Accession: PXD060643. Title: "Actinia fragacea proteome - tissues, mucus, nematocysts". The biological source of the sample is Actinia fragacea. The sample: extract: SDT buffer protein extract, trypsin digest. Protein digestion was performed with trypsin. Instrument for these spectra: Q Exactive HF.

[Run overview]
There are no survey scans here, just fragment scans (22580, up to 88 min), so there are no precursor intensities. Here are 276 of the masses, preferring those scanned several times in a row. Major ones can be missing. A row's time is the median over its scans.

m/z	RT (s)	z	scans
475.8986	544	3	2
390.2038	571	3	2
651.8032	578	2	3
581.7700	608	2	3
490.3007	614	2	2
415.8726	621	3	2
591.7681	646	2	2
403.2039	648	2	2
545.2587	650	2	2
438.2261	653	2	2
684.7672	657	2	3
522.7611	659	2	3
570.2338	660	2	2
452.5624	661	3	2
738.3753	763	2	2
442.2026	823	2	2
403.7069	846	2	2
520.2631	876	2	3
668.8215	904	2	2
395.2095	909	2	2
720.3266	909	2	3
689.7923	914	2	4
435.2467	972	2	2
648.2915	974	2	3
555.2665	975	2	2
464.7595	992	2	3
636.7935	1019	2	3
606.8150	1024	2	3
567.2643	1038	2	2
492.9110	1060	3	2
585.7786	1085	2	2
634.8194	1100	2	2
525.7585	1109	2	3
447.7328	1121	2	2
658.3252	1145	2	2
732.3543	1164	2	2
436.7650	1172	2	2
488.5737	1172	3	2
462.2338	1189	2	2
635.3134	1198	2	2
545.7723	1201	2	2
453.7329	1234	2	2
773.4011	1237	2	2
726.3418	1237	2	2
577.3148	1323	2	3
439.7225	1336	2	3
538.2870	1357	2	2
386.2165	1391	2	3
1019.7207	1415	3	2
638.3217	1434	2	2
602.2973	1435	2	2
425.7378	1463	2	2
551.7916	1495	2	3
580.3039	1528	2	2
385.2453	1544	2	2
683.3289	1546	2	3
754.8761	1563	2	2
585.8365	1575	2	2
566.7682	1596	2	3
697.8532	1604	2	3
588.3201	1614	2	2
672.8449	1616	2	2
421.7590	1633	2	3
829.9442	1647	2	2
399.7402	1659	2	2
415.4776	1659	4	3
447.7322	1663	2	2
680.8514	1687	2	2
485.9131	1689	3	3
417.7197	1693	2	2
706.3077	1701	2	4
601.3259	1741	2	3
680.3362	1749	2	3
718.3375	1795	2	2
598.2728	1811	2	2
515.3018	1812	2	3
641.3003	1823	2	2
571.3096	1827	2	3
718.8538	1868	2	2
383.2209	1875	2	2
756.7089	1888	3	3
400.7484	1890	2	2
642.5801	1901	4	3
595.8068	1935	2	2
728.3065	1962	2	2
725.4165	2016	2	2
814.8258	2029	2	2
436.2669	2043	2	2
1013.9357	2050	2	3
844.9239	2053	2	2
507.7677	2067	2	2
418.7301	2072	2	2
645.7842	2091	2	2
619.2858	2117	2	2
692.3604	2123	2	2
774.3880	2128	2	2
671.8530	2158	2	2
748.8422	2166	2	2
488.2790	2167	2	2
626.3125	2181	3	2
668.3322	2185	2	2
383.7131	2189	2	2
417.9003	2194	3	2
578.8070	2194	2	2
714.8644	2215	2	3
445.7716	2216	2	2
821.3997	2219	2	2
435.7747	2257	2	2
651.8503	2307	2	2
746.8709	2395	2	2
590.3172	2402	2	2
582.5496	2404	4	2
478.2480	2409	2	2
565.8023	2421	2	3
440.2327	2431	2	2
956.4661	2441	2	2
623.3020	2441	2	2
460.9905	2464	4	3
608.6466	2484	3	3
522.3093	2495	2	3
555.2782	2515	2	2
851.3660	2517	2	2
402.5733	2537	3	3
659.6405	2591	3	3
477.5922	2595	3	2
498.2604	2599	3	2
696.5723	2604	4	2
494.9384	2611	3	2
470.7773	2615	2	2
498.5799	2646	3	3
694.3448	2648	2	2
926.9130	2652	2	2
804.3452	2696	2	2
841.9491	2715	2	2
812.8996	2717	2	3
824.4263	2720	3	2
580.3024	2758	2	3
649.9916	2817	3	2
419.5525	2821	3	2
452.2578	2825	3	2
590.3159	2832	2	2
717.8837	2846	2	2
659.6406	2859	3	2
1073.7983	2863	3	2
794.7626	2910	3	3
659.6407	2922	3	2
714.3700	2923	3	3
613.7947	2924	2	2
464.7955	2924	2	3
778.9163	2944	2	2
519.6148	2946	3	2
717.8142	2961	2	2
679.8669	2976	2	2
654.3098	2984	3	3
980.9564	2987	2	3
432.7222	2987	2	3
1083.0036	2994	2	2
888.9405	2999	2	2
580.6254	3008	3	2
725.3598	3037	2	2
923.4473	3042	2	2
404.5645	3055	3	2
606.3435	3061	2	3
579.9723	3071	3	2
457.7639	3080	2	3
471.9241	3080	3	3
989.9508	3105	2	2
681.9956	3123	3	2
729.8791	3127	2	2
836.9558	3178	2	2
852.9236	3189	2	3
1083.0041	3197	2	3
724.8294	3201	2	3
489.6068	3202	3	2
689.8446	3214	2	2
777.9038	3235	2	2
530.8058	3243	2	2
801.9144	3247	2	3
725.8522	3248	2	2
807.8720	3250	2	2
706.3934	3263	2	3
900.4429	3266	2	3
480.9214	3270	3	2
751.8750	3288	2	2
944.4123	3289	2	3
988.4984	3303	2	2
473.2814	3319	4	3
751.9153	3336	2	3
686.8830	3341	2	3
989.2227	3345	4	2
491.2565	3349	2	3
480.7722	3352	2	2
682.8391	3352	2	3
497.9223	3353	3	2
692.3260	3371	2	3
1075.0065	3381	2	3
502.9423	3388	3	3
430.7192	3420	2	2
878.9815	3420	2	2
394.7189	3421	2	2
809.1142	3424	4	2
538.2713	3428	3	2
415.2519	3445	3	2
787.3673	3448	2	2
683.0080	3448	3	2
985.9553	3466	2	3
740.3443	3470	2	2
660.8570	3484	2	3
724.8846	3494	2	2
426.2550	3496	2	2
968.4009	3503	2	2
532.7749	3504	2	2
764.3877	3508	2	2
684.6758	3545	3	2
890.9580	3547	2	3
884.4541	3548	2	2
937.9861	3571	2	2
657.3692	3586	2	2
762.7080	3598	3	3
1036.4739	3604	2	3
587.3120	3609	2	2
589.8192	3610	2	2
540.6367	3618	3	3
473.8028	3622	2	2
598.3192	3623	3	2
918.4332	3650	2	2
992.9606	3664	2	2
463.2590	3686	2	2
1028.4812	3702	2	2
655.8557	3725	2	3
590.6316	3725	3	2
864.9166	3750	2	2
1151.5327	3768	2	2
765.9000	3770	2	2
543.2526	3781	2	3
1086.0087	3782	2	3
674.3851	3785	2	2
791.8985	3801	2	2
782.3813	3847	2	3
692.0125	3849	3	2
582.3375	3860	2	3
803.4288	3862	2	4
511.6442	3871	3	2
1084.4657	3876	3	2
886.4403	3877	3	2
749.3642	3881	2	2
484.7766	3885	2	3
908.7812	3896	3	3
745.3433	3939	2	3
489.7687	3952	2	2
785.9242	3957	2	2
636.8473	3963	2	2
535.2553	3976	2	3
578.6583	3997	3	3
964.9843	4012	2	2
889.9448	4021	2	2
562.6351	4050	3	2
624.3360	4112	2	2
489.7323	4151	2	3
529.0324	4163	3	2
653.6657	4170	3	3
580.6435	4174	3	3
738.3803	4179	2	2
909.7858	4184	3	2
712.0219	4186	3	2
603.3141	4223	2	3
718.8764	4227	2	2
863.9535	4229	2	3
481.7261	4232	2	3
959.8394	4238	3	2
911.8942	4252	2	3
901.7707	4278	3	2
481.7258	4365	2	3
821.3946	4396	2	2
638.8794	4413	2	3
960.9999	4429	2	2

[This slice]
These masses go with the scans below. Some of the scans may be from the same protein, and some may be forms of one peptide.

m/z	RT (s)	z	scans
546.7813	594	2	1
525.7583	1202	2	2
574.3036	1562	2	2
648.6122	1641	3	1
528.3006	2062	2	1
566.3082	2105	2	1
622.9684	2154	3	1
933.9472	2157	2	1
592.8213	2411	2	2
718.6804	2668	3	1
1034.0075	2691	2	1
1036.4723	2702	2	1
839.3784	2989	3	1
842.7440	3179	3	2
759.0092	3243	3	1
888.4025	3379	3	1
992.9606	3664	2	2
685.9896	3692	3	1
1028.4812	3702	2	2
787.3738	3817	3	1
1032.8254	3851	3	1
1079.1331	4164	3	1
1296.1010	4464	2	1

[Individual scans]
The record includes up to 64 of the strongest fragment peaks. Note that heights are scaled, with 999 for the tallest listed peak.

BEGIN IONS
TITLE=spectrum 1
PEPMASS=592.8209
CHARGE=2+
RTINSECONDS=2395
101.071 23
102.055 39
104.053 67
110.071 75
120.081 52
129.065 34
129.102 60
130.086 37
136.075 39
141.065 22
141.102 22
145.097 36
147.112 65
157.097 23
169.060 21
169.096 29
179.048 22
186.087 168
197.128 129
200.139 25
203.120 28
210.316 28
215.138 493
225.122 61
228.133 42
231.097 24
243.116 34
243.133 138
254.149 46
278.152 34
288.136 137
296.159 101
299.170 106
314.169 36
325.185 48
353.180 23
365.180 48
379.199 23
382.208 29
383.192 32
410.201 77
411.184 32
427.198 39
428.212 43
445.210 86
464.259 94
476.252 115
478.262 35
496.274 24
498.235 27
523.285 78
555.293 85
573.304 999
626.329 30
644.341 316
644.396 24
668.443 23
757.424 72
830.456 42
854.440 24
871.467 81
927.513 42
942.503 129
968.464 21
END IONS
Sequences that fit:
#1 EIANLAPPTMK 0.99
Protein: a variant or close relative of Actin, cytoplasmic-like (LOC116305986, A0A6P8IXP3, Actinia tenebrosa)
Assigned peaks: y5+ (573.304), a2+ (215.138), y6+ (644.341), internal-AN (186.087), b2+ (243.133), y9+ (942.503), y4+ (476.252), internal-IAN (299.170), b3-H2O+ (296.159), y5-H2O+ (555.293), y8+ (871.467), b5-H2O+ (523.285), b4-H2O+ (410.201), y7+ (757.424), M immonium (104.053), y1+ (147.112), b2-H2O+ (225.122), y1-H2O+ (129.102), b4+ (428.212), internal-NL (228.133), a1+ (102.055), internal-PPTM (427.198), y1-NH3+ (130.086), b3+ (314.169), y2+ (278.152), b4-NH3+ (411.184), y6-H2O+ (626.329), internal-AP (169.096), internal-NL-CO (200.139), y8-NH3+ (854.440), y3+ (379.199), internal-AP-CO (141.102)

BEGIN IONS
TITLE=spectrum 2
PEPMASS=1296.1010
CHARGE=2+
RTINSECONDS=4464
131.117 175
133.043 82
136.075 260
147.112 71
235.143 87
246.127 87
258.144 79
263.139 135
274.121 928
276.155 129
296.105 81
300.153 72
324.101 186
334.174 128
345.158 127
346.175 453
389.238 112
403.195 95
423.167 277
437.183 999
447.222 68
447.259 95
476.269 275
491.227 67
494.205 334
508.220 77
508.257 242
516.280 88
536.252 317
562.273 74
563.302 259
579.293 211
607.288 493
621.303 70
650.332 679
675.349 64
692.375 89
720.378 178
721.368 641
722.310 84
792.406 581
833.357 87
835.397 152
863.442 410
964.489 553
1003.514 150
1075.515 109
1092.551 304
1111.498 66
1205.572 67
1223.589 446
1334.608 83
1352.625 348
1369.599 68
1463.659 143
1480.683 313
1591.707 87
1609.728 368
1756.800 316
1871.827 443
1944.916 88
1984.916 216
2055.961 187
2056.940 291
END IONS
Sequences that fit:
#1 LC[+57.0215]YVALDFEQEMQTAAASSSLEK 0.99
Protein: a variant or close relative of Actin, cytoplasmic-like (LOC116305986, A0A6P8IXP3, Actinia tenebrosa)
Assigned peaks: b3+ (437.183), b2+ (274.121), y6+ (650.332), y7+ (721.368), y8+ (792.406), y10+ (964.489), b5+ (607.288), y12+ (1223.589), y17+ (1871.827), y9+ (863.442), y15+ (1609.728), y13+ (1352.625), internal-C[+57.0215]YVA (494.205), b4+ (536.252), y16+ (1756.800), y14+ (1480.683), y11+ (1092.551), internal-C[+57.0215]YV (423.167), y4+ (476.269), Y immonium (136.075), y5+ (563.302), a4+ (508.257), y18+ (1984.916), a5+ (579.293), y19+ (2055.961), internal-C[+57.0215]Y (324.101), b6+ (720.378), b7+ (835.397), y14-NH3+ (1463.659), internal-YV (263.139), y2+ (276.155), internal-YVA (334.174), y3+ (389.238), y11-NH3+ (1075.515), internal-YVAL (447.259), a6+ (692.375), internal-YV-CO (235.143), a2+ (246.127), y15-H2O+ (1591.707), y13-H2O+ (1334.608), C(cam) immonium (133.043), internal-C[+57.0215]Y-CO (296.105), y2-H2O+ (258.144), internal-ALD (300.153), y1+ (147.112), internal-ALDF (447.222), y12-H2O+ (1205.572), b9+ (1111.498)

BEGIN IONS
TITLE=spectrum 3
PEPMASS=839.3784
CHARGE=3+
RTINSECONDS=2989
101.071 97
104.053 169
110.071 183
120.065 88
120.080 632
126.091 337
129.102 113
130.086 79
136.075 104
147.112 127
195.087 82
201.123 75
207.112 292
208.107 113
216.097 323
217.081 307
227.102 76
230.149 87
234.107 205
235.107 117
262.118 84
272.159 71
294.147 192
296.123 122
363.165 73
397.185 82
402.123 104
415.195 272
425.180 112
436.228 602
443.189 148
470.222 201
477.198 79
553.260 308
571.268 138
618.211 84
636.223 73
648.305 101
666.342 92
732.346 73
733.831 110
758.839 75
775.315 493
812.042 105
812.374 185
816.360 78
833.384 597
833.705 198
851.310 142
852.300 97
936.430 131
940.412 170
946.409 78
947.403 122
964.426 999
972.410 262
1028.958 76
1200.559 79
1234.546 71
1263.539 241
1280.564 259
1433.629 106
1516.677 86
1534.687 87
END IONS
Sequences that fit:
#1 QPSFLGMESAGIHETC[+57.0215]YNSIM[+15.9949]K 0.55
#2 something unlisted 0.45
Protein: a variant or close relative of Actin, cytoplasmic-like (LOC116305986, A0A6P8IXP3, Actinia tenebrosa), if the peptide is right
Assigned peaks: F immonium (120.080), parent-H2O+++ (833.384), internal-SAG (216.097), y17++ (972.410), y10-H2O+ (1280.564), parent-NH3+++ (833.705), y2+ (294.147), H immonium (110.071), M immonium (104.053), b4-NH3+ (443.189), y1+ (147.112), b3-NH3+ (296.123), b2-H2O+ (208.107), y1-H2O+ (129.102), b14-H2O++ (733.831), Y immonium (136.075), a1+ (101.071), y2-CH4SO+ (230.149), b12-H2O+ (1200.559), y1-NH3+ (130.086), b17-NH3++ (946.409), y18++ (1028.958), y10-CH4SO+ (1234.546)

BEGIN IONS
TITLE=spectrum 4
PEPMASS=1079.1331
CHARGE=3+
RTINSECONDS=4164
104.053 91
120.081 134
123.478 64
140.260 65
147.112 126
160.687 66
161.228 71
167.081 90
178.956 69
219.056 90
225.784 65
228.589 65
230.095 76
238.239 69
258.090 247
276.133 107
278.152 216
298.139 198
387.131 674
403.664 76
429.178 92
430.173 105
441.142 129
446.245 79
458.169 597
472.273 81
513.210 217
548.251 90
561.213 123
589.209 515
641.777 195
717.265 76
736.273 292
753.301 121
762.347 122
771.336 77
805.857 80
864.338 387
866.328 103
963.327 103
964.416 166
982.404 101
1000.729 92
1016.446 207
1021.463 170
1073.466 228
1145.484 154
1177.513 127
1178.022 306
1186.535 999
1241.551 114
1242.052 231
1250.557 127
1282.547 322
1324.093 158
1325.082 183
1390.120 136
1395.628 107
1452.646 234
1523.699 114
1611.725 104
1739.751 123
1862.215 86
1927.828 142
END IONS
Sequences that fit:
#1 C[+57.0215]PEAMFQPSFLGMESAGIHETC[+57.0215]YNSIMK 0.90
Protein: a variant or close relative of Actin, cytoplasmic-like (LOC116305986, A0A6P8IXP3, Actinia tenebrosa)
Assigned peaks: y21++ (1186.535), b3+ (387.131), b4+ (458.169), b5+ (589.209), b7+ (864.338), y10+ (1282.547), y21-NH3++ (1178.022), b6+ (736.273), b2+ (258.090), y12+ (1452.646), y22-NH3++ (1242.052), parent-NH3+++ (1073.466), y2+ (278.152), y8+ (1016.446), internal-PEA (298.139), y10++ (641.777), y17++ (964.416), y23++ (1324.093), y9+ (1145.484), y17+ (1927.828), F immonium (120.081), y21-H2O++ (1177.513), y22++ (1250.557), y1+ (147.112), y15+ (1739.751), a5+ (561.213), y13++ (762.347), y22-H2O++ (1241.551), y13+ (1523.699), y11+ (1395.628), internal-FQ (276.133), a4+ (430.173), internal-PEAM (429.178), M immonium (104.053), y14++ (805.857), a2+ (230.095)

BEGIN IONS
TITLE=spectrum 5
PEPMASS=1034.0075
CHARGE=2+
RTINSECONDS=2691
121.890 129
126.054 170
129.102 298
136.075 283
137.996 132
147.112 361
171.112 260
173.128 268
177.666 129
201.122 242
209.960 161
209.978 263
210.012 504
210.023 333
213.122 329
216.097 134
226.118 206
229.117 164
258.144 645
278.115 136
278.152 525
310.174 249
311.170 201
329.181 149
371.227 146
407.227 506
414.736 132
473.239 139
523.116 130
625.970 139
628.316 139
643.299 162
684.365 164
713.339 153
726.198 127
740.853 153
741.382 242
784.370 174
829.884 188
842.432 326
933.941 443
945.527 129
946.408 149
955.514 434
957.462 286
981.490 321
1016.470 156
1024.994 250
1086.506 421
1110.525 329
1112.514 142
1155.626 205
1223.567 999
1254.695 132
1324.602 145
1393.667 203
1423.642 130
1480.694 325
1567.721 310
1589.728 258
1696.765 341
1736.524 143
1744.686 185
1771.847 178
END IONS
Sequences that fit:
#1 SLGLESSGIHETTYNSIMK 0.99
Protein: a variant or close relative of Actin, cytoplasmic-like (LOC116305986, A0A6P8IXP3, Actinia tenebrosa)
Assigned peaks: y10+ (1223.567), b3+ (258.144), y2+ (278.152), y17++ (933.941), y9+ (1086.506), y1+ (147.112), y15+ (1696.765), b11+ (1110.525), y13+ (1480.694), b10+ (981.490), y14+ (1567.721), y1-H2O+ (129.102), y8+ (957.462), Y immonium (136.075), a2+ (173.128), internal-LG (171.112), b15+ (1589.728), parent-H2O++ (1024.994), b2+ (201.122), y12+ (1393.667), b16-H2O++ (829.884), b17-H2O+ (1771.847), y14++ (784.370), y13++ (740.853), b8-H2O+ (713.339), b4+ (371.227)

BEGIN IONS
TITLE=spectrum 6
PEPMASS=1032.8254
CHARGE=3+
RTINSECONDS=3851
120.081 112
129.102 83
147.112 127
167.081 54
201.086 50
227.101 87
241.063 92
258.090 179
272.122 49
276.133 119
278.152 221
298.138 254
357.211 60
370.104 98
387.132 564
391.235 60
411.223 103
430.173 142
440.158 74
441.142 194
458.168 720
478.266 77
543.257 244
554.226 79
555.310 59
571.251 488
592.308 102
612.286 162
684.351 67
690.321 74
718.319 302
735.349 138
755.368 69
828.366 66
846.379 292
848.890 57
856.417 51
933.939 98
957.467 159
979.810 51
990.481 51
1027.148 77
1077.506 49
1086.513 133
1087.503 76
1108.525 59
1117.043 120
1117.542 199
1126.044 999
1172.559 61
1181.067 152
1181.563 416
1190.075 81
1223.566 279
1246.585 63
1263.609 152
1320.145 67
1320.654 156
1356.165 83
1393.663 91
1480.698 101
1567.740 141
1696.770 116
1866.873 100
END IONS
Compared with scan 5, the neutral mass is about 1029.45 Da heavier. Shared peaks include that scan's y8+, y9+, y10+, y12+, y13+, y14+, y15+ and y17++.
Sequences that fit:
#1 C[+57.0215]PEALFQPSSLGLESSGIHETTYNSIMK 0.99
Protein: a variant or close relative of Actin, cytoplasmic-like (LOC116305986, A0A6P8IXP3, Actinia tenebrosa)
Assigned peaks: y21++ (1126.044), b4+ (458.168), b3+ (387.132), b5+ (571.251), y22-NH3++ (1181.563), b6+ (718.319), b7+ (846.379), y10+ (1223.566), internal-PEA (298.138), a5+ (543.257), y2+ (278.152), y21-NH3++ (1117.542), b2+ (258.090), y10++ (612.286), y8+ (957.467), y24++ isotope (1320.654), y23++ (1263.609), y22-H2O++ (1181.067), a4+ (430.173), y14+ (1567.740), y9+ (1086.513), y1+ (147.112), y21-H2O++ (1117.043), internal-FQ (276.133), y15+ (1696.770), F immonium (120.081), internal-PEAL (411.223), y5+ (592.308), y13+ (1480.698), y17+ (1866.873), y17++ (933.939), y12+ (1393.663), internal-PE (227.101), y1-H2O+ (129.102), y22++ (1190.075), y4+ (478.266), parent-NH3+++ (1027.148), b4-H2O+ (440.158), a6+ (690.321), y6+ (755.368), y24++ (1320.145), b7-H2O+ (828.366), y3+ (391.235), internal-PSSLGL (555.310), y15++ (848.890), y18++ (990.481), y7+ (856.417), internal-EA (201.086), y20++ (1077.506), internal-PSS (272.122)

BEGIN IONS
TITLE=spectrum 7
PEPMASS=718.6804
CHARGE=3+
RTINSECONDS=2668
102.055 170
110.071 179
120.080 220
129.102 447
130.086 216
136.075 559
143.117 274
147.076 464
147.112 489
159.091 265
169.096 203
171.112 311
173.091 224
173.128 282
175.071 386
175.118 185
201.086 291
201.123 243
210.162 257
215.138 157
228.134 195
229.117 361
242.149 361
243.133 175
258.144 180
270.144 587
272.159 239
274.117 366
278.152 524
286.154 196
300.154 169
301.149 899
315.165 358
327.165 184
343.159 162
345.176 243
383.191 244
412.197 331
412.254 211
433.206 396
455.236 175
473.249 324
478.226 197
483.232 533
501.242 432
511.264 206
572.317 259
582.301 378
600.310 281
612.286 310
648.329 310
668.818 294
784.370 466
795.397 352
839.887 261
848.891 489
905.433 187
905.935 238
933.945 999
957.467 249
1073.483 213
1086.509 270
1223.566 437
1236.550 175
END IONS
Against scan 5, the neutral mass is about 87.02 Da heavier. The peaks in common include that scan's y1+, y2+, y8+, y9+, y10+, y14++ and y17++.
Sequences that fit:
#1 SSLGLESSGIHETTYNSIMK 0.90
Protein: a variant or close relative of Actin, cytoplasmic-like (LOC116305986, A0A6P8IXP3, Actinia tenebrosa)
Assigned peaks: y17++ (933.945), b3-H2O+ (270.144), Y immonium (136.075), y2+ (278.152), y1+ (147.112), y15++ (848.891), y14++ (784.370), a2+ (147.076), y1-H2O+ (129.102), y10+ (1223.566), b2+ (175.071), internal-NSI (315.165), y10++ (612.286), y9+ (1086.509), y15-H2O++ (839.887), y8+ (957.467), b4+ (345.176), y16++ isotope (905.935), y1-NH3+ (130.086), internal-YNSI (478.226), y16++ (905.433), b4-H2O+ (327.165), internal-SLG (258.144), H immonium (110.071), E immonium (102.055), internal-GLE (300.154)

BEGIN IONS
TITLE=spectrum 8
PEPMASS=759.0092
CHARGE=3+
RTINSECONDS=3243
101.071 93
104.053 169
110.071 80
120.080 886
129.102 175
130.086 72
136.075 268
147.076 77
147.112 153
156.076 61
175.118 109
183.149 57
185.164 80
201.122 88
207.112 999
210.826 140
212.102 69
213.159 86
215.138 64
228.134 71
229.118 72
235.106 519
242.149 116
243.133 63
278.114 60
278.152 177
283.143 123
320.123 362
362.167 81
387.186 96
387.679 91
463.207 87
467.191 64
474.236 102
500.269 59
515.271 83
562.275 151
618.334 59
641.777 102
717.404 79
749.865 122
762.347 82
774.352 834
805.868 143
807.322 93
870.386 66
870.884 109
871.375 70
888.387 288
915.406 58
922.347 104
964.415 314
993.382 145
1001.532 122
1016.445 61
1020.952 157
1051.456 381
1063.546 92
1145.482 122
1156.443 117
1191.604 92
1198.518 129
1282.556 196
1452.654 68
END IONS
Compared with scan 4, the neutral mass is about 960.37 Da lighter. The peaks in common include that scan's y8+, y9+, y10+, y10++, y12+, y13++, y14++ and y17++.
Sequences that fit:
#1 SFLGMESAGIHETC[+57.0215]YNSIMK 0.99
Protein: a variant or close relative of Actin, cytoplasmic-like (LOC116305986, A0A6P8IXP3, Actinia tenebrosa)
Assigned peaks: a2+ (207.112), F immonium (120.080), b2+ (235.106), y17++ (964.415), Y immonium (136.075), y10+ (1282.556), y2+ (278.152), y1-H2O+ (129.102), M immonium (104.053), y18++ (1020.952), y1+ (147.112), y14++ (805.868), y9+ (1145.482), internal-AGI (242.149), y15++ isotope (870.884), y10++ (641.777), internal-SI (201.122), y13++ (762.347), H immonium (110.071), y1-NH3+ (130.086), y12+ (1452.654), y15++ (870.386), y8+ (1016.445), internal-YN (278.114), y7+ (915.406)

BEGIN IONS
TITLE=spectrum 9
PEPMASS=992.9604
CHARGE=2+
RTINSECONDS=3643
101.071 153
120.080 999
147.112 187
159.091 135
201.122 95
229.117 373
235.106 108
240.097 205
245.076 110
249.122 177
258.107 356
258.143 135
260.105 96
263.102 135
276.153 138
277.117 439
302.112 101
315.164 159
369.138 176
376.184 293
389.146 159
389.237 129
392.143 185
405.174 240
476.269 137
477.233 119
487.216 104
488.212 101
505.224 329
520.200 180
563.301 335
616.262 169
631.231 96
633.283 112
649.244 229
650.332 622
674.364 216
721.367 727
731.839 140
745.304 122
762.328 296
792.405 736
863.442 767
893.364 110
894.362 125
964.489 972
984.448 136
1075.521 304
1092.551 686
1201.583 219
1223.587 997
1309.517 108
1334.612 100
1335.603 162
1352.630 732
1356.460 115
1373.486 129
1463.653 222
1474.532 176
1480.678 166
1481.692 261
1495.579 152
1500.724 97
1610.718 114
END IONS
Against scan 2, the neutral mass is about 606.28 Da lighter. Recurring here: that scan's y7+, y8+, y9+, y10+, y11+, y12+, y13+ and y14+. Moved by the same mass: that scan's b7+ to 229.117 (b2+ here), b9+ to 505.224 (b4+ here).
Sequences that fit:
#1 LDFEQEMQTAAASSSLEK 0.99
Protein: a variant or close relative of Actin, cytoplasmic-like (LOC116305986, A0A6P8IXP3, Actinia tenebrosa)
Assigned peaks: F immonium (120.080), y12+ (1223.587), y10+ (964.489), y9+ (863.442), y8+ (792.405), y13+ (1352.630), y7+ (721.367), y11+ (1092.551), y6+ (650.332), internal-FE (277.117), b2+ (229.117), internal-EQ (258.107), y5+ (563.301), b4+ (505.224), y11-NH3+ (1075.521), b6+ (762.328), b3+ (376.184), y14+ isotope (1481.692), internal-FEQ (405.174), y14-NH3+ (1463.653), internal-EQ-H2O (240.097), y1+ (147.112), internal-DFE (392.143), internal-DFEQ (520.200), internal-FE-CO (249.122), b5-NH3+ (616.262), y14+ (1480.678), internal-QEM (389.146), internal-TAAA (315.164), Q immonium (101.071), y14-H2O++ (731.839), y2+ (276.153), y4+ (476.269), parent-NH3++ (984.448), y2-H2O+ (258.143), internal-DF (263.102), y3+ (389.237), b7+ isotope (894.362), b6-NH3+ (745.304), a4+ (477.233), b5+ (633.283), b7+ (893.364), internal-DF-CO (235.106), b4-H2O+ (487.216), y13-H2O+ (1334.612), internal-MQ (260.105), a2+ (201.122)

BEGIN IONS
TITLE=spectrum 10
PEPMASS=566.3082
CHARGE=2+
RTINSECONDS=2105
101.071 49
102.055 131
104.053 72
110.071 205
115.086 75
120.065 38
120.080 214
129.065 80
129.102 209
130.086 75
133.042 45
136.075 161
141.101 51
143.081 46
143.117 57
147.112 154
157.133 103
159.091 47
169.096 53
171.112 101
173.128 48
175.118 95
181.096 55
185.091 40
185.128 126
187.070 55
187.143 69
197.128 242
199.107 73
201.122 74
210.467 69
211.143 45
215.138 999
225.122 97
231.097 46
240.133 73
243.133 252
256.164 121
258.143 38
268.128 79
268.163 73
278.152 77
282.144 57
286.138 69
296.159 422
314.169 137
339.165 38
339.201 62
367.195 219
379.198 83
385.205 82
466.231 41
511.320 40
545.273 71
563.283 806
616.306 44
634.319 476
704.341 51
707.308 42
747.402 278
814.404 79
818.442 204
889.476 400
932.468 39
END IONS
Sequences that fit:
#1 EIAALAPSTMK 0.99
Protein: a variant or close relative of Actin, cytoplasmic-like (LOC116305986, A0A6P8IXP3, Actinia tenebrosa)
Assigned peaks: a2+ (215.138), y5+ (563.283), y6+ (634.319), b3-H2O+ (296.159), y9+ (889.476), y7+ (747.402), b2+ (243.133), b4-H2O+ (367.195), y1-H2O+ (129.102), y8+ (818.442), y1+ (147.112), b3+ (314.169), a1+ (102.055), internal-IA (185.128), internal-IAA (256.164), internal-IA-CO (157.133), b2-H2O+ (225.122), y3+ (379.198), b4+ (385.205), internal-PST-H2O (268.128), y2+ (278.152), internal-AA-CO (115.086), y1-NH3+ (130.086), M immonium (104.053), y5-H2O+ (545.273), internal-PST (286.138), y5++ (282.144), internal-AP (169.096), internal-AP-CO (141.101), internal-AA (143.081), y6-H2O+ (616.306), y4+ (466.231), internal-PS (185.091)

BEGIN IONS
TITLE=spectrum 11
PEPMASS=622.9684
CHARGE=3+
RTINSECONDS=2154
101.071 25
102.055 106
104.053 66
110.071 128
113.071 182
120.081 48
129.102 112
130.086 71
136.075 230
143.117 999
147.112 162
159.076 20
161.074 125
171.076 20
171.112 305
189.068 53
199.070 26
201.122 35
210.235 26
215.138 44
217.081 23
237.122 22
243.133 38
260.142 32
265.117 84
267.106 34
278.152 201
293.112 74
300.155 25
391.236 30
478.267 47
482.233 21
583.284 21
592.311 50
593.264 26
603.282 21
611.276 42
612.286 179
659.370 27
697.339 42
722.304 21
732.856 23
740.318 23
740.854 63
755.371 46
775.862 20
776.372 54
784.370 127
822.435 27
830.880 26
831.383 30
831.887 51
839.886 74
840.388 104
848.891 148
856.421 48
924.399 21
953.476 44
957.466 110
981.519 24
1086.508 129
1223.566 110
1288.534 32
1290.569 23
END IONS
Against scan 5, this peptide measures about 200.12 Da lighter. Shared peaks include scan 5's y1+, y2+, y8+, y9+, y10+, y13++ and y14++. Moved by the same mass: that scan's b4+ to 171.112 (b2+ here).
Sequences that fit:
#1 GLESSGIHETTYNSIMK 0.99
Protein: a variant or close relative of Actin, cytoplasmic-like (LOC116305986, A0A6P8IXP3, Actinia tenebrosa)
Assigned peaks: a2+ (143.117), b2+ (171.112), Y immonium (136.075), y2+ (278.152), y10++ (612.286), y1+ (147.112), y15++ (848.891), y9+ (1086.508), H immonium (110.071), y14++ (784.370), y1-H2O+ (129.102), y10+ (1223.566), y8+ (957.466), E immonium (102.055), y15-H2O++ isotope (840.388), internal-TY (265.117), y15-H2O++ (839.886), y1-NH3+ (130.086), M immonium (104.053), y13++ (740.854), y5+ (592.311), y7+ (856.421), y4+ (478.267), y6+ (755.371), internal-LE-CO (215.138), y12++ (697.339), internal-LE (243.133), internal-SI (201.122), internal-HE (267.106), y2-H2O+ (260.142), y3+ (391.236), internal-ES-H2O (199.070), b3+ (300.155), internal-ES (217.081), internal-TY-CO (237.122), y10-H2O++ (603.282), y14-NH3++ (775.862)

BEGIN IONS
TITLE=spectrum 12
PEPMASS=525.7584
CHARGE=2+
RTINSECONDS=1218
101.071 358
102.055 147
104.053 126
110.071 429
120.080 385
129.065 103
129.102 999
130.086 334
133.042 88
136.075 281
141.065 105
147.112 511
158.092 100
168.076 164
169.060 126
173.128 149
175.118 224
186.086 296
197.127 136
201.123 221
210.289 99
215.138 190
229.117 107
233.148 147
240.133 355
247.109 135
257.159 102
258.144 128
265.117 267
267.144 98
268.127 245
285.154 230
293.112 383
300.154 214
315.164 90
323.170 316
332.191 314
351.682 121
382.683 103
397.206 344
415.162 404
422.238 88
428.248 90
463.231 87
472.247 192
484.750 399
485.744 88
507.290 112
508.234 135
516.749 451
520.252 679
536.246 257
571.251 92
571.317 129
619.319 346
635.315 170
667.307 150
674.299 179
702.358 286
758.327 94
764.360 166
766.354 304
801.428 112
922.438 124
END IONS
Sequences that fit:
#1 QGVM[+15.9949]VGMGQK 0.99
Protein: Actin, cytoplasmic-like (LOC116305986, A0A6P8IXP3, Actinia tenebrosa)
Assigned peaks: y1-H2O+ (129.102), y5+ (520.252), y1+ (147.112), parent-H2O++ (516.749), b4-NH3+ (415.162), a1+ (101.071), y6+ (619.319), y1-NH3+ (130.086), y3+ (332.191), y7+ (766.354), b2+ (186.086), y7-CH4SO+ (702.358), b3-NH3+ (268.127), b3+ (285.154), b2-H2O+ (168.076), internal-VM[+15.9949] (247.109), y2-NH3+ (258.144), b2-NH3+ (169.060), M immonium (104.053), y9+ (922.438), y8-CH4SO+ (801.428), a3+ (257.159), a2+ (158.092), b3-H2O+ (267.144), b8-H2O+ (758.327), b6-NH3+ (571.251), y3-NH3+ (315.164), y4+ (463.231)

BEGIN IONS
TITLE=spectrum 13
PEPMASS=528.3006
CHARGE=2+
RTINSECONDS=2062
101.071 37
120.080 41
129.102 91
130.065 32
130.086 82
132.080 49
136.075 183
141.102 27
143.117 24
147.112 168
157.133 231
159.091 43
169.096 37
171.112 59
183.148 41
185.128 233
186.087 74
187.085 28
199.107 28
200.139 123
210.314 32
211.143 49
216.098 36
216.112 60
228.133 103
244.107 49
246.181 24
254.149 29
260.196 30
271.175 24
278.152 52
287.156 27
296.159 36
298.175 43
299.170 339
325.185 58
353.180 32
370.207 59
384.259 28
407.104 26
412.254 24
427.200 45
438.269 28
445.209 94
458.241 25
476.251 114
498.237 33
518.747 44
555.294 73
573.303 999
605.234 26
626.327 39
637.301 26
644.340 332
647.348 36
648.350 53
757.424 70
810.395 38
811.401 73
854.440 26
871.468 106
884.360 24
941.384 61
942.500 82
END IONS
Relative to scan 1, this peptide measures about 129.04 Da lighter. Recurring here: that scan's y1+, y2+, y4+, y5+, y6+, y7+, y8+ and y9+. Moved by the same mass: that scan's b3+ to 185.128 (b2+ here), b4+ to 299.170 (b3+ here).
Sequences that fit:
#1 IANLAPPTMK 0.99
Protein: a variant or close relative of Actin, cytoplasmic-like (LOC116305986, A0A6P8IXP3, Actinia tenebrosa)
Assigned peaks: y5+ (573.303), b3+ (299.170), y6+ (644.340), b2+ (185.128), a2+ (157.133), y1+ (147.112), internal-NL-CO (200.139), y4+ (476.251), y8+ (871.468), internal-NL (228.133), y1-H2O+ (129.102), y1-NH3+ (130.086), y9+ (942.500), internal-AN (186.087), y5-H2O+ (555.294), y7+ (757.424), internal-PT-CO (171.112), y7-H2O++ (370.207), y2+ (278.152), internal-PPTM (427.200), y6-H2O+ (626.327), internal-AP (169.096), internal-PPT (296.159), internal-PT (199.107), a4+ (384.259), internal-AP-CO (141.102), y5++ (287.156), y8-NH3+ (854.440), y4-H2O+ (458.241), b4+ (412.254), a3+ (271.175)

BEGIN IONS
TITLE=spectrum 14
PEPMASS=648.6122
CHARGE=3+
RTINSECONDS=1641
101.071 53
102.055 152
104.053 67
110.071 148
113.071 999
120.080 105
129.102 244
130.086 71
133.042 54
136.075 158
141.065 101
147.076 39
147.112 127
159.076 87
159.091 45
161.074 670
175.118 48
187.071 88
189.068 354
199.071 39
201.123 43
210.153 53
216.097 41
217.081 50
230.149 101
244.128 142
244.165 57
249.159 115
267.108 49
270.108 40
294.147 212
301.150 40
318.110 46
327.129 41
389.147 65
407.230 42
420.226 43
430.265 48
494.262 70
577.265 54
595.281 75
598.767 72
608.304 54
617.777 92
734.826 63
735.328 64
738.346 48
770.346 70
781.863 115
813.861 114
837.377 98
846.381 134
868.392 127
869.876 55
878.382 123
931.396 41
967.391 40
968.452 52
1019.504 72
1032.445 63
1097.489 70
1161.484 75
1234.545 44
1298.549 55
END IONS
Sequences that fit:
#1 GMESAGIHETC[+57.0215]YNSIM[+15.9949]K 0.99
Protein: a variant or close relative of Actin, cytoplasmic-like (LOC116305986, A0A6P8IXP3, Actinia tenebrosa)
Assigned peaks: a2+ (161.074), b2+ (189.068), y1-H2O+ (129.102), y2+ (294.147), Y immonium (136.075), E immonium (102.055), H immonium (110.071), y15-CH4SO++ (846.381), y1+ (147.112), y15++ (878.382), y14-CH4SO++ (781.863), y14++ (813.861), y2-CH4SO+ (230.149), y9+ (1161.484), y1-NH3+ (130.086), y13++ (770.346), y9-CH4SO+ (1097.489), y4+ (494.262), M immonium (104.053), y12++ isotope (735.328), y8+ (1032.445), y12++ (734.826), y15-NH3++ (869.876), y10+ (1298.549), y5+ (608.304), C(cam) immonium (133.042), y8-CH4SO+ (968.452), y4-CH4SO+ (430.265), y13-CH4SO++ (738.346), b3+ (318.110), y10-CH4SO+ (1234.545), y3+ (407.230), internal-SAG (216.097), y7+ (931.396)

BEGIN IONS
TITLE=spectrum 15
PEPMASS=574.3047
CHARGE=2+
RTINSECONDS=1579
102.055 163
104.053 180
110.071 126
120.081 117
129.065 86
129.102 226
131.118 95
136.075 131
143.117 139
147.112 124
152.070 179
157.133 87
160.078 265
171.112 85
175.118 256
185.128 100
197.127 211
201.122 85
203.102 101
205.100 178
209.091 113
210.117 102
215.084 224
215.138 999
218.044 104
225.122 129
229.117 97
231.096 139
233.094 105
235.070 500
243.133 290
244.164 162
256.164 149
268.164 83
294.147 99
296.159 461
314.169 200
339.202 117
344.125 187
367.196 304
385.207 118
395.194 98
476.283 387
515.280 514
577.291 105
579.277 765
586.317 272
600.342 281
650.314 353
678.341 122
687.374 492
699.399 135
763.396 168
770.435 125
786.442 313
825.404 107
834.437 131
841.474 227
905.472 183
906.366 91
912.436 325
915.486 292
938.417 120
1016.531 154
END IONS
Against scan 10, this peptide measures about 15.99 Da heavier. Shared peaks include that scan's b2+, b3+, b4+ and y1+. Shifted by that mass: scan 10's y2+ to 294.147, y3+ to 395.194, y5+ to 579.277, y6+ to 650.314, y7+ to 763.396.
Sequences that fit:
#1 EIAALAPSTM[+15.9949]K 0.99
Protein: a variant or close relative of Actin, cytoplasmic-like (LOC116305986, A0A6P8IXP3, Actinia tenebrosa)
Assigned peaks: a2+ (215.138), y5+ (579.277), y5-CH4SO+ (515.280), b3-H2O+ (296.159), y6+ (650.314), b4-H2O+ (367.196), b2+ (243.133), y6-CH4SO+ (586.317), y9-CH4SO+ (841.474), y1-H2O+ (129.102), b3+ (314.169), y9+ (905.472), M immonium (104.053), y7+ (763.396), a1+ (102.055), internal-IAA (256.164), y7-CH4SO+ (699.399), y8+ (834.437), b2-H2O+ (225.122), y8-CH4SO+ (770.435), y1+ (147.112), b4+ (385.207), y2+ (294.147), y3+ (395.194)

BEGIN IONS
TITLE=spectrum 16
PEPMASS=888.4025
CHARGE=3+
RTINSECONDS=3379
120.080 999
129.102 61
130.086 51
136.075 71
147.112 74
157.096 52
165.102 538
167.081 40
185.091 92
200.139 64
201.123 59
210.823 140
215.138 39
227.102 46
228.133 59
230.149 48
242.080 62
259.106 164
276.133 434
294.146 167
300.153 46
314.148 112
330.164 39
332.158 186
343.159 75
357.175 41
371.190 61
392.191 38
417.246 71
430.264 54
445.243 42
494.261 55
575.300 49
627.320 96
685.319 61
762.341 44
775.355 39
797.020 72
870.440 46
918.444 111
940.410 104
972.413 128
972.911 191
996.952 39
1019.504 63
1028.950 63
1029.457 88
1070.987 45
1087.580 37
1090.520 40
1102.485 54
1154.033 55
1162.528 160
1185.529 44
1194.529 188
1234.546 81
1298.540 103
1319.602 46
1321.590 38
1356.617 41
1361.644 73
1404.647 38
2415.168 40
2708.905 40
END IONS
Relative to scan 14, this peptide measures about 719.37 Da heavier. Recurring here: that scan's y1+, y2+, y4+ and y10+.
Sequences that fit:
#1 FQPSFLGMESAGIHETC[+57.0215]YNSIM[+15.9949]K 0.90
Protein: a variant or close relative of Actin, cytoplasmic-like (LOC116305986, A0A6P8IXP3, Actinia tenebrosa)
Assigned peaks: F immonium (120.080), b2+ (276.133), y17++ isotope (972.911), y21++ (1194.529), internal-PSF (332.158), y2+ (294.146), b2-NH3+ (259.106), y21-CH4SO++ (1162.528), y17++ (972.413), internal-PSF-H2O (314.148), y17-CH4SO++ (940.410), y10+ (1298.540), internal-PS (185.091), y18++ isotope (1029.457), b12-H2O+ (1234.546), y1+ (147.112), Y immonium (136.075), y18++ (1028.950), y1-H2O+ (129.102), internal-SI (201.123), y4+ (494.261), y4-CH4SO+ (430.264), y19++ (1102.485), internal-PS-CO (157.096), y1-NH3+ (130.086), y2-CH4SO+ (230.149), b21++ (1185.529), internal-PSFL (445.243), internal-PS-H2O (167.081), y18-CH4SO++ (996.952), y12-CH4SO+ (1404.647)

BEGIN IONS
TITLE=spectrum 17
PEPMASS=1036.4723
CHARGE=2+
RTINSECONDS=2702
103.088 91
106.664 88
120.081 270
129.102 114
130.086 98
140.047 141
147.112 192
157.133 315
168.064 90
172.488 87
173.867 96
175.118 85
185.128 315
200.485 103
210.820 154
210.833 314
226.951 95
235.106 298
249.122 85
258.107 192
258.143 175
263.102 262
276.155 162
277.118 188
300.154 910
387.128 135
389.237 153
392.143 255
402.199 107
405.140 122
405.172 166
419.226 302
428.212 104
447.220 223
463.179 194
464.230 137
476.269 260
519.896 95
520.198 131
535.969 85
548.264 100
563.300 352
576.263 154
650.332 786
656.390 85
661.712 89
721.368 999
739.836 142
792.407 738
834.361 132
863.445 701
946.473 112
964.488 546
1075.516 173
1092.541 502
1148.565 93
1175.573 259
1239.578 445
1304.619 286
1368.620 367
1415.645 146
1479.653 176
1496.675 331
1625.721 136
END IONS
Against scan 9, the neutral mass is about 87.02 Da heavier. Recurring here: scan 9's y4+, y5+, y6+, y7+, y8+, y9+, y10+ and y11+.
Sequences that fit:
#1 ALDFEQEM[+15.9949]QTAAASSSLEK 0.90
Protein: a variant or close relative of Actin, cytoplasmic-like (LOC116305986, A0A6P8IXP3, Actinia tenebrosa)
Assigned peaks: y7+ (721.368), b3+ (300.154), y6+ (650.332), y8+ (792.407), y9+ (863.445), y10+ (964.488), y11+ (1092.541), y12+ (1239.578), y13+ (1368.620), y5+ (563.300), y14+ (1496.675), a2+ (157.133), b2+ (185.128), a4+ (419.226), internal-DF-CO (235.106), y13-CH4SO+ (1304.619), F immonium (120.081), internal-DF (263.102), y4+ (476.269), internal-DFE (392.143), b4+ (447.220), internal-EQ (258.107), y1+ (147.112), internal-FE (277.118), y14-NH3+ (1479.653), y2-H2O+ (258.143), y11-NH3+ (1075.516), internal-FEQ (405.172), y2+ (276.155), b5+ (576.263), y3+ (389.237), y14-H2O++ (739.836), y15+ (1625.721), internal-QEM[+15.9949]-H2O (387.128), internal-DFEQ (520.198), internal-QEM[+15.9949] (405.140), y1-H2O+ (129.102), y10-H2O+ (946.473), a5+ (548.264), y1-NH3+ (130.086), internal-FE-CO (249.122)

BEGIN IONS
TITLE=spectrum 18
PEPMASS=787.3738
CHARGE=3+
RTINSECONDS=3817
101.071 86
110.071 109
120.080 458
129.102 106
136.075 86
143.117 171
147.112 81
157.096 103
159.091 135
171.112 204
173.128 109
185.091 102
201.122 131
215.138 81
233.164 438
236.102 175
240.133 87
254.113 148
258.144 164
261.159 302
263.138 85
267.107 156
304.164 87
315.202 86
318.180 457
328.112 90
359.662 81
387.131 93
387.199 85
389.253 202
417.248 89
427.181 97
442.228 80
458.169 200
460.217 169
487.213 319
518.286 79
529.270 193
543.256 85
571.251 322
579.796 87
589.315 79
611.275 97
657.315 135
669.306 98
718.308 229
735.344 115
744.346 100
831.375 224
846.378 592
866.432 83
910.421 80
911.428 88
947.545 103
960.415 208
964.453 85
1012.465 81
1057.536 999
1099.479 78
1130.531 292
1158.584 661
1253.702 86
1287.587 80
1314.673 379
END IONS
Compared with scan 6, the neutral mass is about 736.35 Da lighter. Shared peaks include scan 6's b3+, b4+, b5+, b6+ and b7+. Moved by the same mass: that scan's y10+ to 487.213 (y4+ here), y12+ to 657.315 (y6+ here), y13+ to 744.346 (y7+ here), y14+ to 831.375 (y8+ here), y15+ to 960.415 (y9+ here).
Sequences that fit:
#1 C[+57.0215]PEALFQPSSLGLESSGIHETT 0.99
Protein: a variant or close relative of Actin, cytoplasmic-like (LOC116305986, A0A6P8IXP3, Actinia tenebrosa)
Assigned peaks: b7+ (846.378), F immonium (120.080), b5+ (571.251), y4+ (487.213), y11+ (1130.531), b6+ (718.308), y8+ (831.375), y9+ (960.415), b4+ (458.169), internal-FQPS (460.217), internal-SLG (258.144), y6+ (657.315), H immonium (110.071), y7+ (744.346), b3+ (387.131), internal-SLG-H2O (240.133), Q immonium (101.071), a5+ (543.256), b9-H2O+ (1012.465), internal-PSSLG (442.228), b12+ (1287.587), b10-H2O+ (1099.479)

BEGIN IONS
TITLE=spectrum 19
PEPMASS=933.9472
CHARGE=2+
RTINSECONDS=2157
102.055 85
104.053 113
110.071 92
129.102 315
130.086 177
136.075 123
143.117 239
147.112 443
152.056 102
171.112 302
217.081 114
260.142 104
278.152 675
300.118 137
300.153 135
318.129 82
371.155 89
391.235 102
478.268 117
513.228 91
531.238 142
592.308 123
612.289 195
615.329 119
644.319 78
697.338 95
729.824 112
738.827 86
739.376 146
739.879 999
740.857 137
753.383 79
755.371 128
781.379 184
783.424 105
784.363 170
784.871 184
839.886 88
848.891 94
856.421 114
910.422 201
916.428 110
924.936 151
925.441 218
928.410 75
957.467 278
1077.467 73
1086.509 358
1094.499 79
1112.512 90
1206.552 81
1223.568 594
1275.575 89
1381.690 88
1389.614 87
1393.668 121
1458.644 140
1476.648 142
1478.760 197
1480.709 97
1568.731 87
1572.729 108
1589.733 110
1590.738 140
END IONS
Same neutral mass as scan 11, in a different charge state and at about the same time. Shared peaks include that scan's y8+, y9+, y10+, y10++, y12++, y13++, y14++ and y15++.
Sequences that fit:
#1 GLESSGIHETTYNSIMK 0.99
Protein: a variant or close relative of Actin, cytoplasmic-like (LOC116305986, A0A6P8IXP3, Actinia tenebrosa)
Assigned peaks: y2+ (278.152), y10+ (1223.568), y1+ (147.112), y9+ (1086.509), y1-H2O+ (129.102), b2+ (171.112), y8+ (957.467), a2+ (143.117), parent-H2O++ isotope (925.441), b9+ (910.422), y10++ (612.289), b8+ (781.379), y14++ isotope (784.871), y1-NH3+ (130.086), y14++ (784.363), parent-H2O++ (924.936), b14+ (1476.648), b6+ (531.238), b15+ isotope (1590.738), b14-H2O+ (1458.644), y13++ (740.857), b3+ (300.153), y6+ (755.371), y5+ (592.308), Y immonium (136.075), y12+ (1393.668), y4+ (478.268), internal-ES (217.081), y7+ (856.421), M immonium (104.053), b14-H2O++ (729.824), b15+ (1589.733), y2-H2O+ (260.142), y3+ (391.235), y13+ (1480.709), y12++ (697.338), y15++ (848.891), H immonium (110.071), b6-H2O+ (513.228), b11+ (1112.512), b12+ (1275.575), y15-H2O++ (839.886), b13+ (1389.614), b14++ (738.827), E immonium (102.055), y10-NH3+ (1206.552), a8+ (753.383), b11-H2O+ (1094.499), b7+ (644.319)

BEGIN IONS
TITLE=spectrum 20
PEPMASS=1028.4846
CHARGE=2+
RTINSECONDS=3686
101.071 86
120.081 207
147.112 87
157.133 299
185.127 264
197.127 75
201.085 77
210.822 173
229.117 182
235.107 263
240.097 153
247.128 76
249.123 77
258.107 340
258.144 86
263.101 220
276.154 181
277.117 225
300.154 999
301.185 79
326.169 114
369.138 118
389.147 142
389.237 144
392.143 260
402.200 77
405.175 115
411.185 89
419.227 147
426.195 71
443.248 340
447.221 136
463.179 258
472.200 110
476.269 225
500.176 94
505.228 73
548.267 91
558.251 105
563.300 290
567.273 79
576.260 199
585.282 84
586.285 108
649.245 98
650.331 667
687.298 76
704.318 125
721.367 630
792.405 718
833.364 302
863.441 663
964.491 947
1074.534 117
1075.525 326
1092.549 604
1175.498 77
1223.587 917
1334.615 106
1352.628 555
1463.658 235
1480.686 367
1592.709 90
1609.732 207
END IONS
Against scan 17, this peptide measures about 15.98 Da lighter. Recurring here: that scan's y4+, y5+, y6+, y7+, y8+, y9+, y10+ and y11+. Shifted by that mass: scan 17's y12+ to 1223.587, y13+ to 1352.628, y14+ to 1480.686, y15+ to 1609.732.
Sequences that fit:
#1 ALDFEQEMQTAAASSSLEK 0.99
Protein: a variant or close relative of Actin, cytoplasmic-like (LOC116305986, A0A6P8IXP3, Actinia tenebrosa)
Assigned peaks: b3+ (300.154), y10+ (964.491), y12+ (1223.587), y8+ (792.405), y6+ (650.331), y9+ (863.441), y7+ (721.367), y11+ (1092.549), y13+ (1352.628), y14+ (1480.686), internal-EQ (258.107), y11-NH3+ (1075.525), b7+ (833.364), a2+ (157.133), y5+ (563.300), b2+ (185.127), internal-DF-CO (235.107), internal-DFE (392.143), y14-NH3+ (1463.658), internal-FE (277.117), y4+ (476.269), internal-DF (263.101), F immonium (120.081), y15+ (1609.732), b5+ (576.260), internal-LD (229.117), y2+ (276.154), internal-EQ-H2O (240.097), a4+ (419.227), y3+ (389.237), internal-QEM (389.147), b4+ (447.221), b6+ (704.318), y11-H2O+ (1074.534), internal-FEQ (405.175), y13-H2O+ (1334.615), b5-H2O+ (558.251), a5+ (548.267), y15-NH3+ (1592.709), y1+ (147.112), Q immonium (101.071), y2-H2O+ (258.144), internal-FE-CO (249.123), b10-H2O+ (1175.498), b6-NH3+ (687.298), internal-LDFE (505.228)

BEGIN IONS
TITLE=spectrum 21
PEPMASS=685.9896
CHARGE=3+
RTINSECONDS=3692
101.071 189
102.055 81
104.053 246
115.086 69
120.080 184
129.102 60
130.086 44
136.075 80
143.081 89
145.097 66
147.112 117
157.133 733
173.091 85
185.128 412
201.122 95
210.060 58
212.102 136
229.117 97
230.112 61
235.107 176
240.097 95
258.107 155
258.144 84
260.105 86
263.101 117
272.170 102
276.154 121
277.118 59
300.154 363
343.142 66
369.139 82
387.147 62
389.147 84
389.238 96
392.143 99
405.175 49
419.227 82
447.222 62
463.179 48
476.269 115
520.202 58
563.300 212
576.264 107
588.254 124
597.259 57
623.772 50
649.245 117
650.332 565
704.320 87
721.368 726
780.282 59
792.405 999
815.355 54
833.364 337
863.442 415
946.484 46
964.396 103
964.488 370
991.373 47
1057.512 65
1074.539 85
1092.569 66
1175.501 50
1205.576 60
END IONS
Same neutral mass as scan 20, at another charge and at about the same time. Shared peaks include that scan's y3+, y4+, y5+, y6+, y7+, y8+, y9+ and y10+.
Sequences that fit:
#1 ALDFEQEMQTAAASSSLEK 0.99
Protein: a variant or close relative of Actin, cytoplasmic-like (LOC116305986, A0A6P8IXP3, Actinia tenebrosa)
Assigned peaks: y8+ (792.405), a2+ (157.133), y7+ (721.368), y6+ (650.332), y9+ (863.442), b2+ (185.128), y10+ (964.488), b3+ (300.154), b7+ (833.364), M immonium (104.053), y5+ (563.300), Q immonium (101.071), F immonium (120.080), internal-DF-CO (235.107), internal-EQ (258.107), internal-QT-H2O (212.102), y2+ (276.154), y1+ (147.112), internal-DF (263.101), y4+ (476.269), b5+ (576.264), b8+ (964.396), internal-DFE (392.143), internal-LD (229.117), y3+ (389.238), internal-SL (201.122), internal-EQ-H2O (240.097), internal-AA (143.081), b6+ (704.320), internal-MQ (260.105), y11-H2O+ (1074.539), internal-TA (173.091), internal-QEM (389.147), y2-H2O+ (258.144), a4+ (419.227), internal-EQE-H2O (369.139), E immonium (102.055), internal-AA-CO (115.086), internal-TA-CO (145.097), b4+ (447.222), internal-EQE (387.147), internal-QT (230.112), y1-H2O+ (129.102), y12-H2O+ (1205.576), internal-FE (277.118), internal-DFEQ (520.202), b7-H2O+ (815.355), b10-H2O+ (1175.501), internal-FEQ (405.175), y10-H2O+ (946.484), y1-NH3+ (130.086)

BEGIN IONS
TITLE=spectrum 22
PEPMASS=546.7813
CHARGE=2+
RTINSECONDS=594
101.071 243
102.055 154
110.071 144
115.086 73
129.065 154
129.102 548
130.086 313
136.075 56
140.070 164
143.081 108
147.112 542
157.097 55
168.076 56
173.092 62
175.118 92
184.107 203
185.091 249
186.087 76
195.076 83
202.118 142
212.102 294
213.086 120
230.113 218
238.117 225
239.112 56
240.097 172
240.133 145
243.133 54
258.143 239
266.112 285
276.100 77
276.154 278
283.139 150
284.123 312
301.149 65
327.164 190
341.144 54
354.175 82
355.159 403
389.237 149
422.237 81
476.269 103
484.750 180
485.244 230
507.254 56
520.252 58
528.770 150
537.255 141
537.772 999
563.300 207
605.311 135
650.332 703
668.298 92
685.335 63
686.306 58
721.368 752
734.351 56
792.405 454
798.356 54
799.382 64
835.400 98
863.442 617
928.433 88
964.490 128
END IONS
Compared with scan 9, this peptide measures about 892.36 Da lighter. Recurring here: that scan's y3+, y4+, y5+, y6+, y7+, y8+, y9+ and y10+.
Sequences that fit:
#1 QTAAASSSLEK 0.99
Protein: a variant or close relative of Actin, cytoplasmic-like (LOC116305986, A0A6P8IXP3, Actinia tenebrosa)
Assigned peaks: parent-H2O++ (537.772), y7+ (721.368), y6+ (650.332), y9+ (863.442), y1-H2O+ (129.102), y1+ (147.112), y8+ (792.405), b4-NH3+ (355.159), y1-NH3+ (130.086), b3-NH3+ (284.123), b2-H2O+ (212.102), y2+ (276.154), a1+ (101.071), y2-H2O+ (258.143), b2+ (230.113), y5+ (563.300), E immonium (102.055), b3-H2O+ (283.139), y3+ (389.237), a2+ (202.118), y10+ (964.490), b2-NH3+ (213.086), internal-AA (143.081), y4+ (476.269), b10-H2O+ (928.433), b4-H2O+ (354.175), internal-AA-CO (115.086), b3+ (301.149), internal-TA (173.092), b8-H2O+ (686.306), internal-LE (243.133)

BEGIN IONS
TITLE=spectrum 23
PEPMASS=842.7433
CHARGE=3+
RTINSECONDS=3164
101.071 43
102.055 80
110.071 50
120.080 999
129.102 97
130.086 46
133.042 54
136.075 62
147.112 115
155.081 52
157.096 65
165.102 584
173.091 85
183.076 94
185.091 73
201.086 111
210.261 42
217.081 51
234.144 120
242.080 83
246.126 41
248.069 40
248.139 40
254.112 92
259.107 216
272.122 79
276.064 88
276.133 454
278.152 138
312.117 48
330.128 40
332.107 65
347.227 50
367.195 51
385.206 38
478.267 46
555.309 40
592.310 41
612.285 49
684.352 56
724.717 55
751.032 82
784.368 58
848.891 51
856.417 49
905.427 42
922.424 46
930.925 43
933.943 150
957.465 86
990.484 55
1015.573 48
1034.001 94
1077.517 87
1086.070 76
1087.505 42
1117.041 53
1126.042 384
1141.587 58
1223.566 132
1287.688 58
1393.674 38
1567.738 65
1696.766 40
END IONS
Compared with scan 7, this peptide measures about 372.19 Da heavier. Shared peaks include scan 7's y2+, y8+, y10+, y10++, y14++, y15++, y16++ and y17++.
Sequences that fit:
#1 FQPSSLGLESSGIHETTYNSIMK 0.99
Protein: a variant or close relative of Actin, cytoplasmic-like (LOC116305986, A0A6P8IXP3, Actinia tenebrosa)
Assigned peaks: F immonium (120.080), b2+ (276.133), y21++ (1126.042), b2-NH3+ (259.107), y17++ (933.943), y2+ (278.152), y10+ (1223.566), y1+ (147.112), y1-H2O+ (129.102), y19++ (1034.001), internal-PSS-H2O (254.112), y20++ (1077.517), y8+ (957.465), y21+++ (751.032), E immonium (102.055), internal-PSS (272.122), internal-PS (185.091), y14+ (1567.738), internal-PS-CO (157.096), Y immonium (136.075), y14++ (784.368), y18++ (990.484), y21-H2O++ (1117.041), internal-ES (217.081), y15++ (848.891), H immonium (110.071), y7+ (856.417), y10++ (612.285), y1-NH3+ (130.086), y4+ (478.267), Q immonium (101.071), y16++ (905.427), y5+ (592.310), a2+ (248.139), y15+ (1696.766), internal-PSSLGL (555.309), y12+ (1393.674), internal-PSSL (385.206)

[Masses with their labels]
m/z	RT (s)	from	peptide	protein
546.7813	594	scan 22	QTAAASSSLEK	a variant or close relative of Actin, cytoplasmic-like (A0A6P8IXP3)
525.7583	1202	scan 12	QGVM[+15.9949]VGMGQK	Actin, cytoplasmic-like (A0A6P8IXP3)
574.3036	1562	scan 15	EIAALAPSTM[+15.9949]K	a variant or close relative of Actin, cytoplasmic-like (A0A6P8IXP3)
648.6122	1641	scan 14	GMESAGIHETC[+57.0215]YNSIM[+15.9949]K	a variant or close relative of Actin, cytoplasmic-like (A0A6P8IXP3)
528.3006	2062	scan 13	IANLAPPTMK	a variant or close relative of Actin, cytoplasmic-like (A0A6P8IXP3)
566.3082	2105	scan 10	EIAALAPSTMK	a variant or close relative of Actin, cytoplasmic-like (A0A6P8IXP3)
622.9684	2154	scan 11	GLESSGIHETTYNSIMK	a variant or close relative of Actin, cytoplasmic-like (A0A6P8IXP3)
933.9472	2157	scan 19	GLESSGIHETTYNSIMK	a variant or close relative of Actin, cytoplasmic-like (A0A6P8IXP3)
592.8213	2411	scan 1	EIANLAPPTMK	a variant or close relative of Actin, cytoplasmic-like (A0A6P8IXP3)
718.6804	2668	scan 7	SSLGLESSGIHETTYNSIMK	a variant or close relative of Actin, cytoplasmic-like (A0A6P8IXP3)
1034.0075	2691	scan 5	SLGLESSGIHETTYNSIMK	a variant or close relative of Actin, cytoplasmic-like (A0A6P8IXP3)
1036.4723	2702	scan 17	ALDFEQEM[+15.9949]QTAAASSSLEK	a variant or close relative of Actin, cytoplasmic-like (A0A6P8IXP3)
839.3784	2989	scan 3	QPSFLGMESAGIHETC[+57.0215]YNSIM[+15.9949]K (uncertain)	a variant or close relative of Actin, cytoplasmic-like (A0A6P8IXP3), if the peptide is right
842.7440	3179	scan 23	FQPSSLGLESSGIHETTYNSIMK	a variant or close relative of Actin, cytoplasmic-like (A0A6P8IXP3)
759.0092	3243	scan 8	SFLGMESAGIHETC[+57.0215]YNSIMK	a variant or close relative of Actin, cytoplasmic-like (A0A6P8IXP3)
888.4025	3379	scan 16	FQPSFLGMESAGIHETC[+57.0215]YNSIM[+15.9949]K	a variant or close relative of Actin, cytoplasmic-like (A0A6P8IXP3)
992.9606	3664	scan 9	LDFEQEMQTAAASSSLEK	a variant or close relative of Actin, cytoplasmic-like (A0A6P8IXP3)
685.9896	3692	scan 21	ALDFEQEMQTAAASSSLEK	a variant or close relative of Actin, cytoplasmic-like (A0A6P8IXP3)
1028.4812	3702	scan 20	ALDFEQEMQTAAASSSLEK	a variant or close relative of Actin, cytoplasmic-like (A0A6P8IXP3)
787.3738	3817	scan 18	C[+57.0215]PEALFQPSSLGLESSGIHETT	a variant or close relative of Actin, cytoplasmic-like (A0A6P8IXP3)
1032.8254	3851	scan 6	C[+57.0215]PEALFQPSSLGLESSGIHETTYNSIMK	a variant or close relative of Actin, cytoplasmic-like (A0A6P8IXP3)
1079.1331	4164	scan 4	C[+57.0215]PEAMFQPSFLGMESAGIHETC[+57.0215]YNSIMK	a variant or close relative of Actin, cytoplasmic-like (A0A6P8IXP3)
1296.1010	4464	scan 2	LC[+57.0215]YVALDFEQEMQTAAASSSLEK	a variant or close relative of Actin, cytoplasmic-like (A0A6P8IXP3)

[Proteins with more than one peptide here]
- Scans 1, 2, 4, 5, 6, 7, 8, 9, 10, 11, 12, 13, 14, 15, 16, 17, 18, 19, 20, 21, 22 and 23: 18 peptides of Actin, cytoplasmic-like (LOC116305986, A0A6P8IXP3, Actinia tenebrosa) or of its close relatives. Scan 3 may belong here too.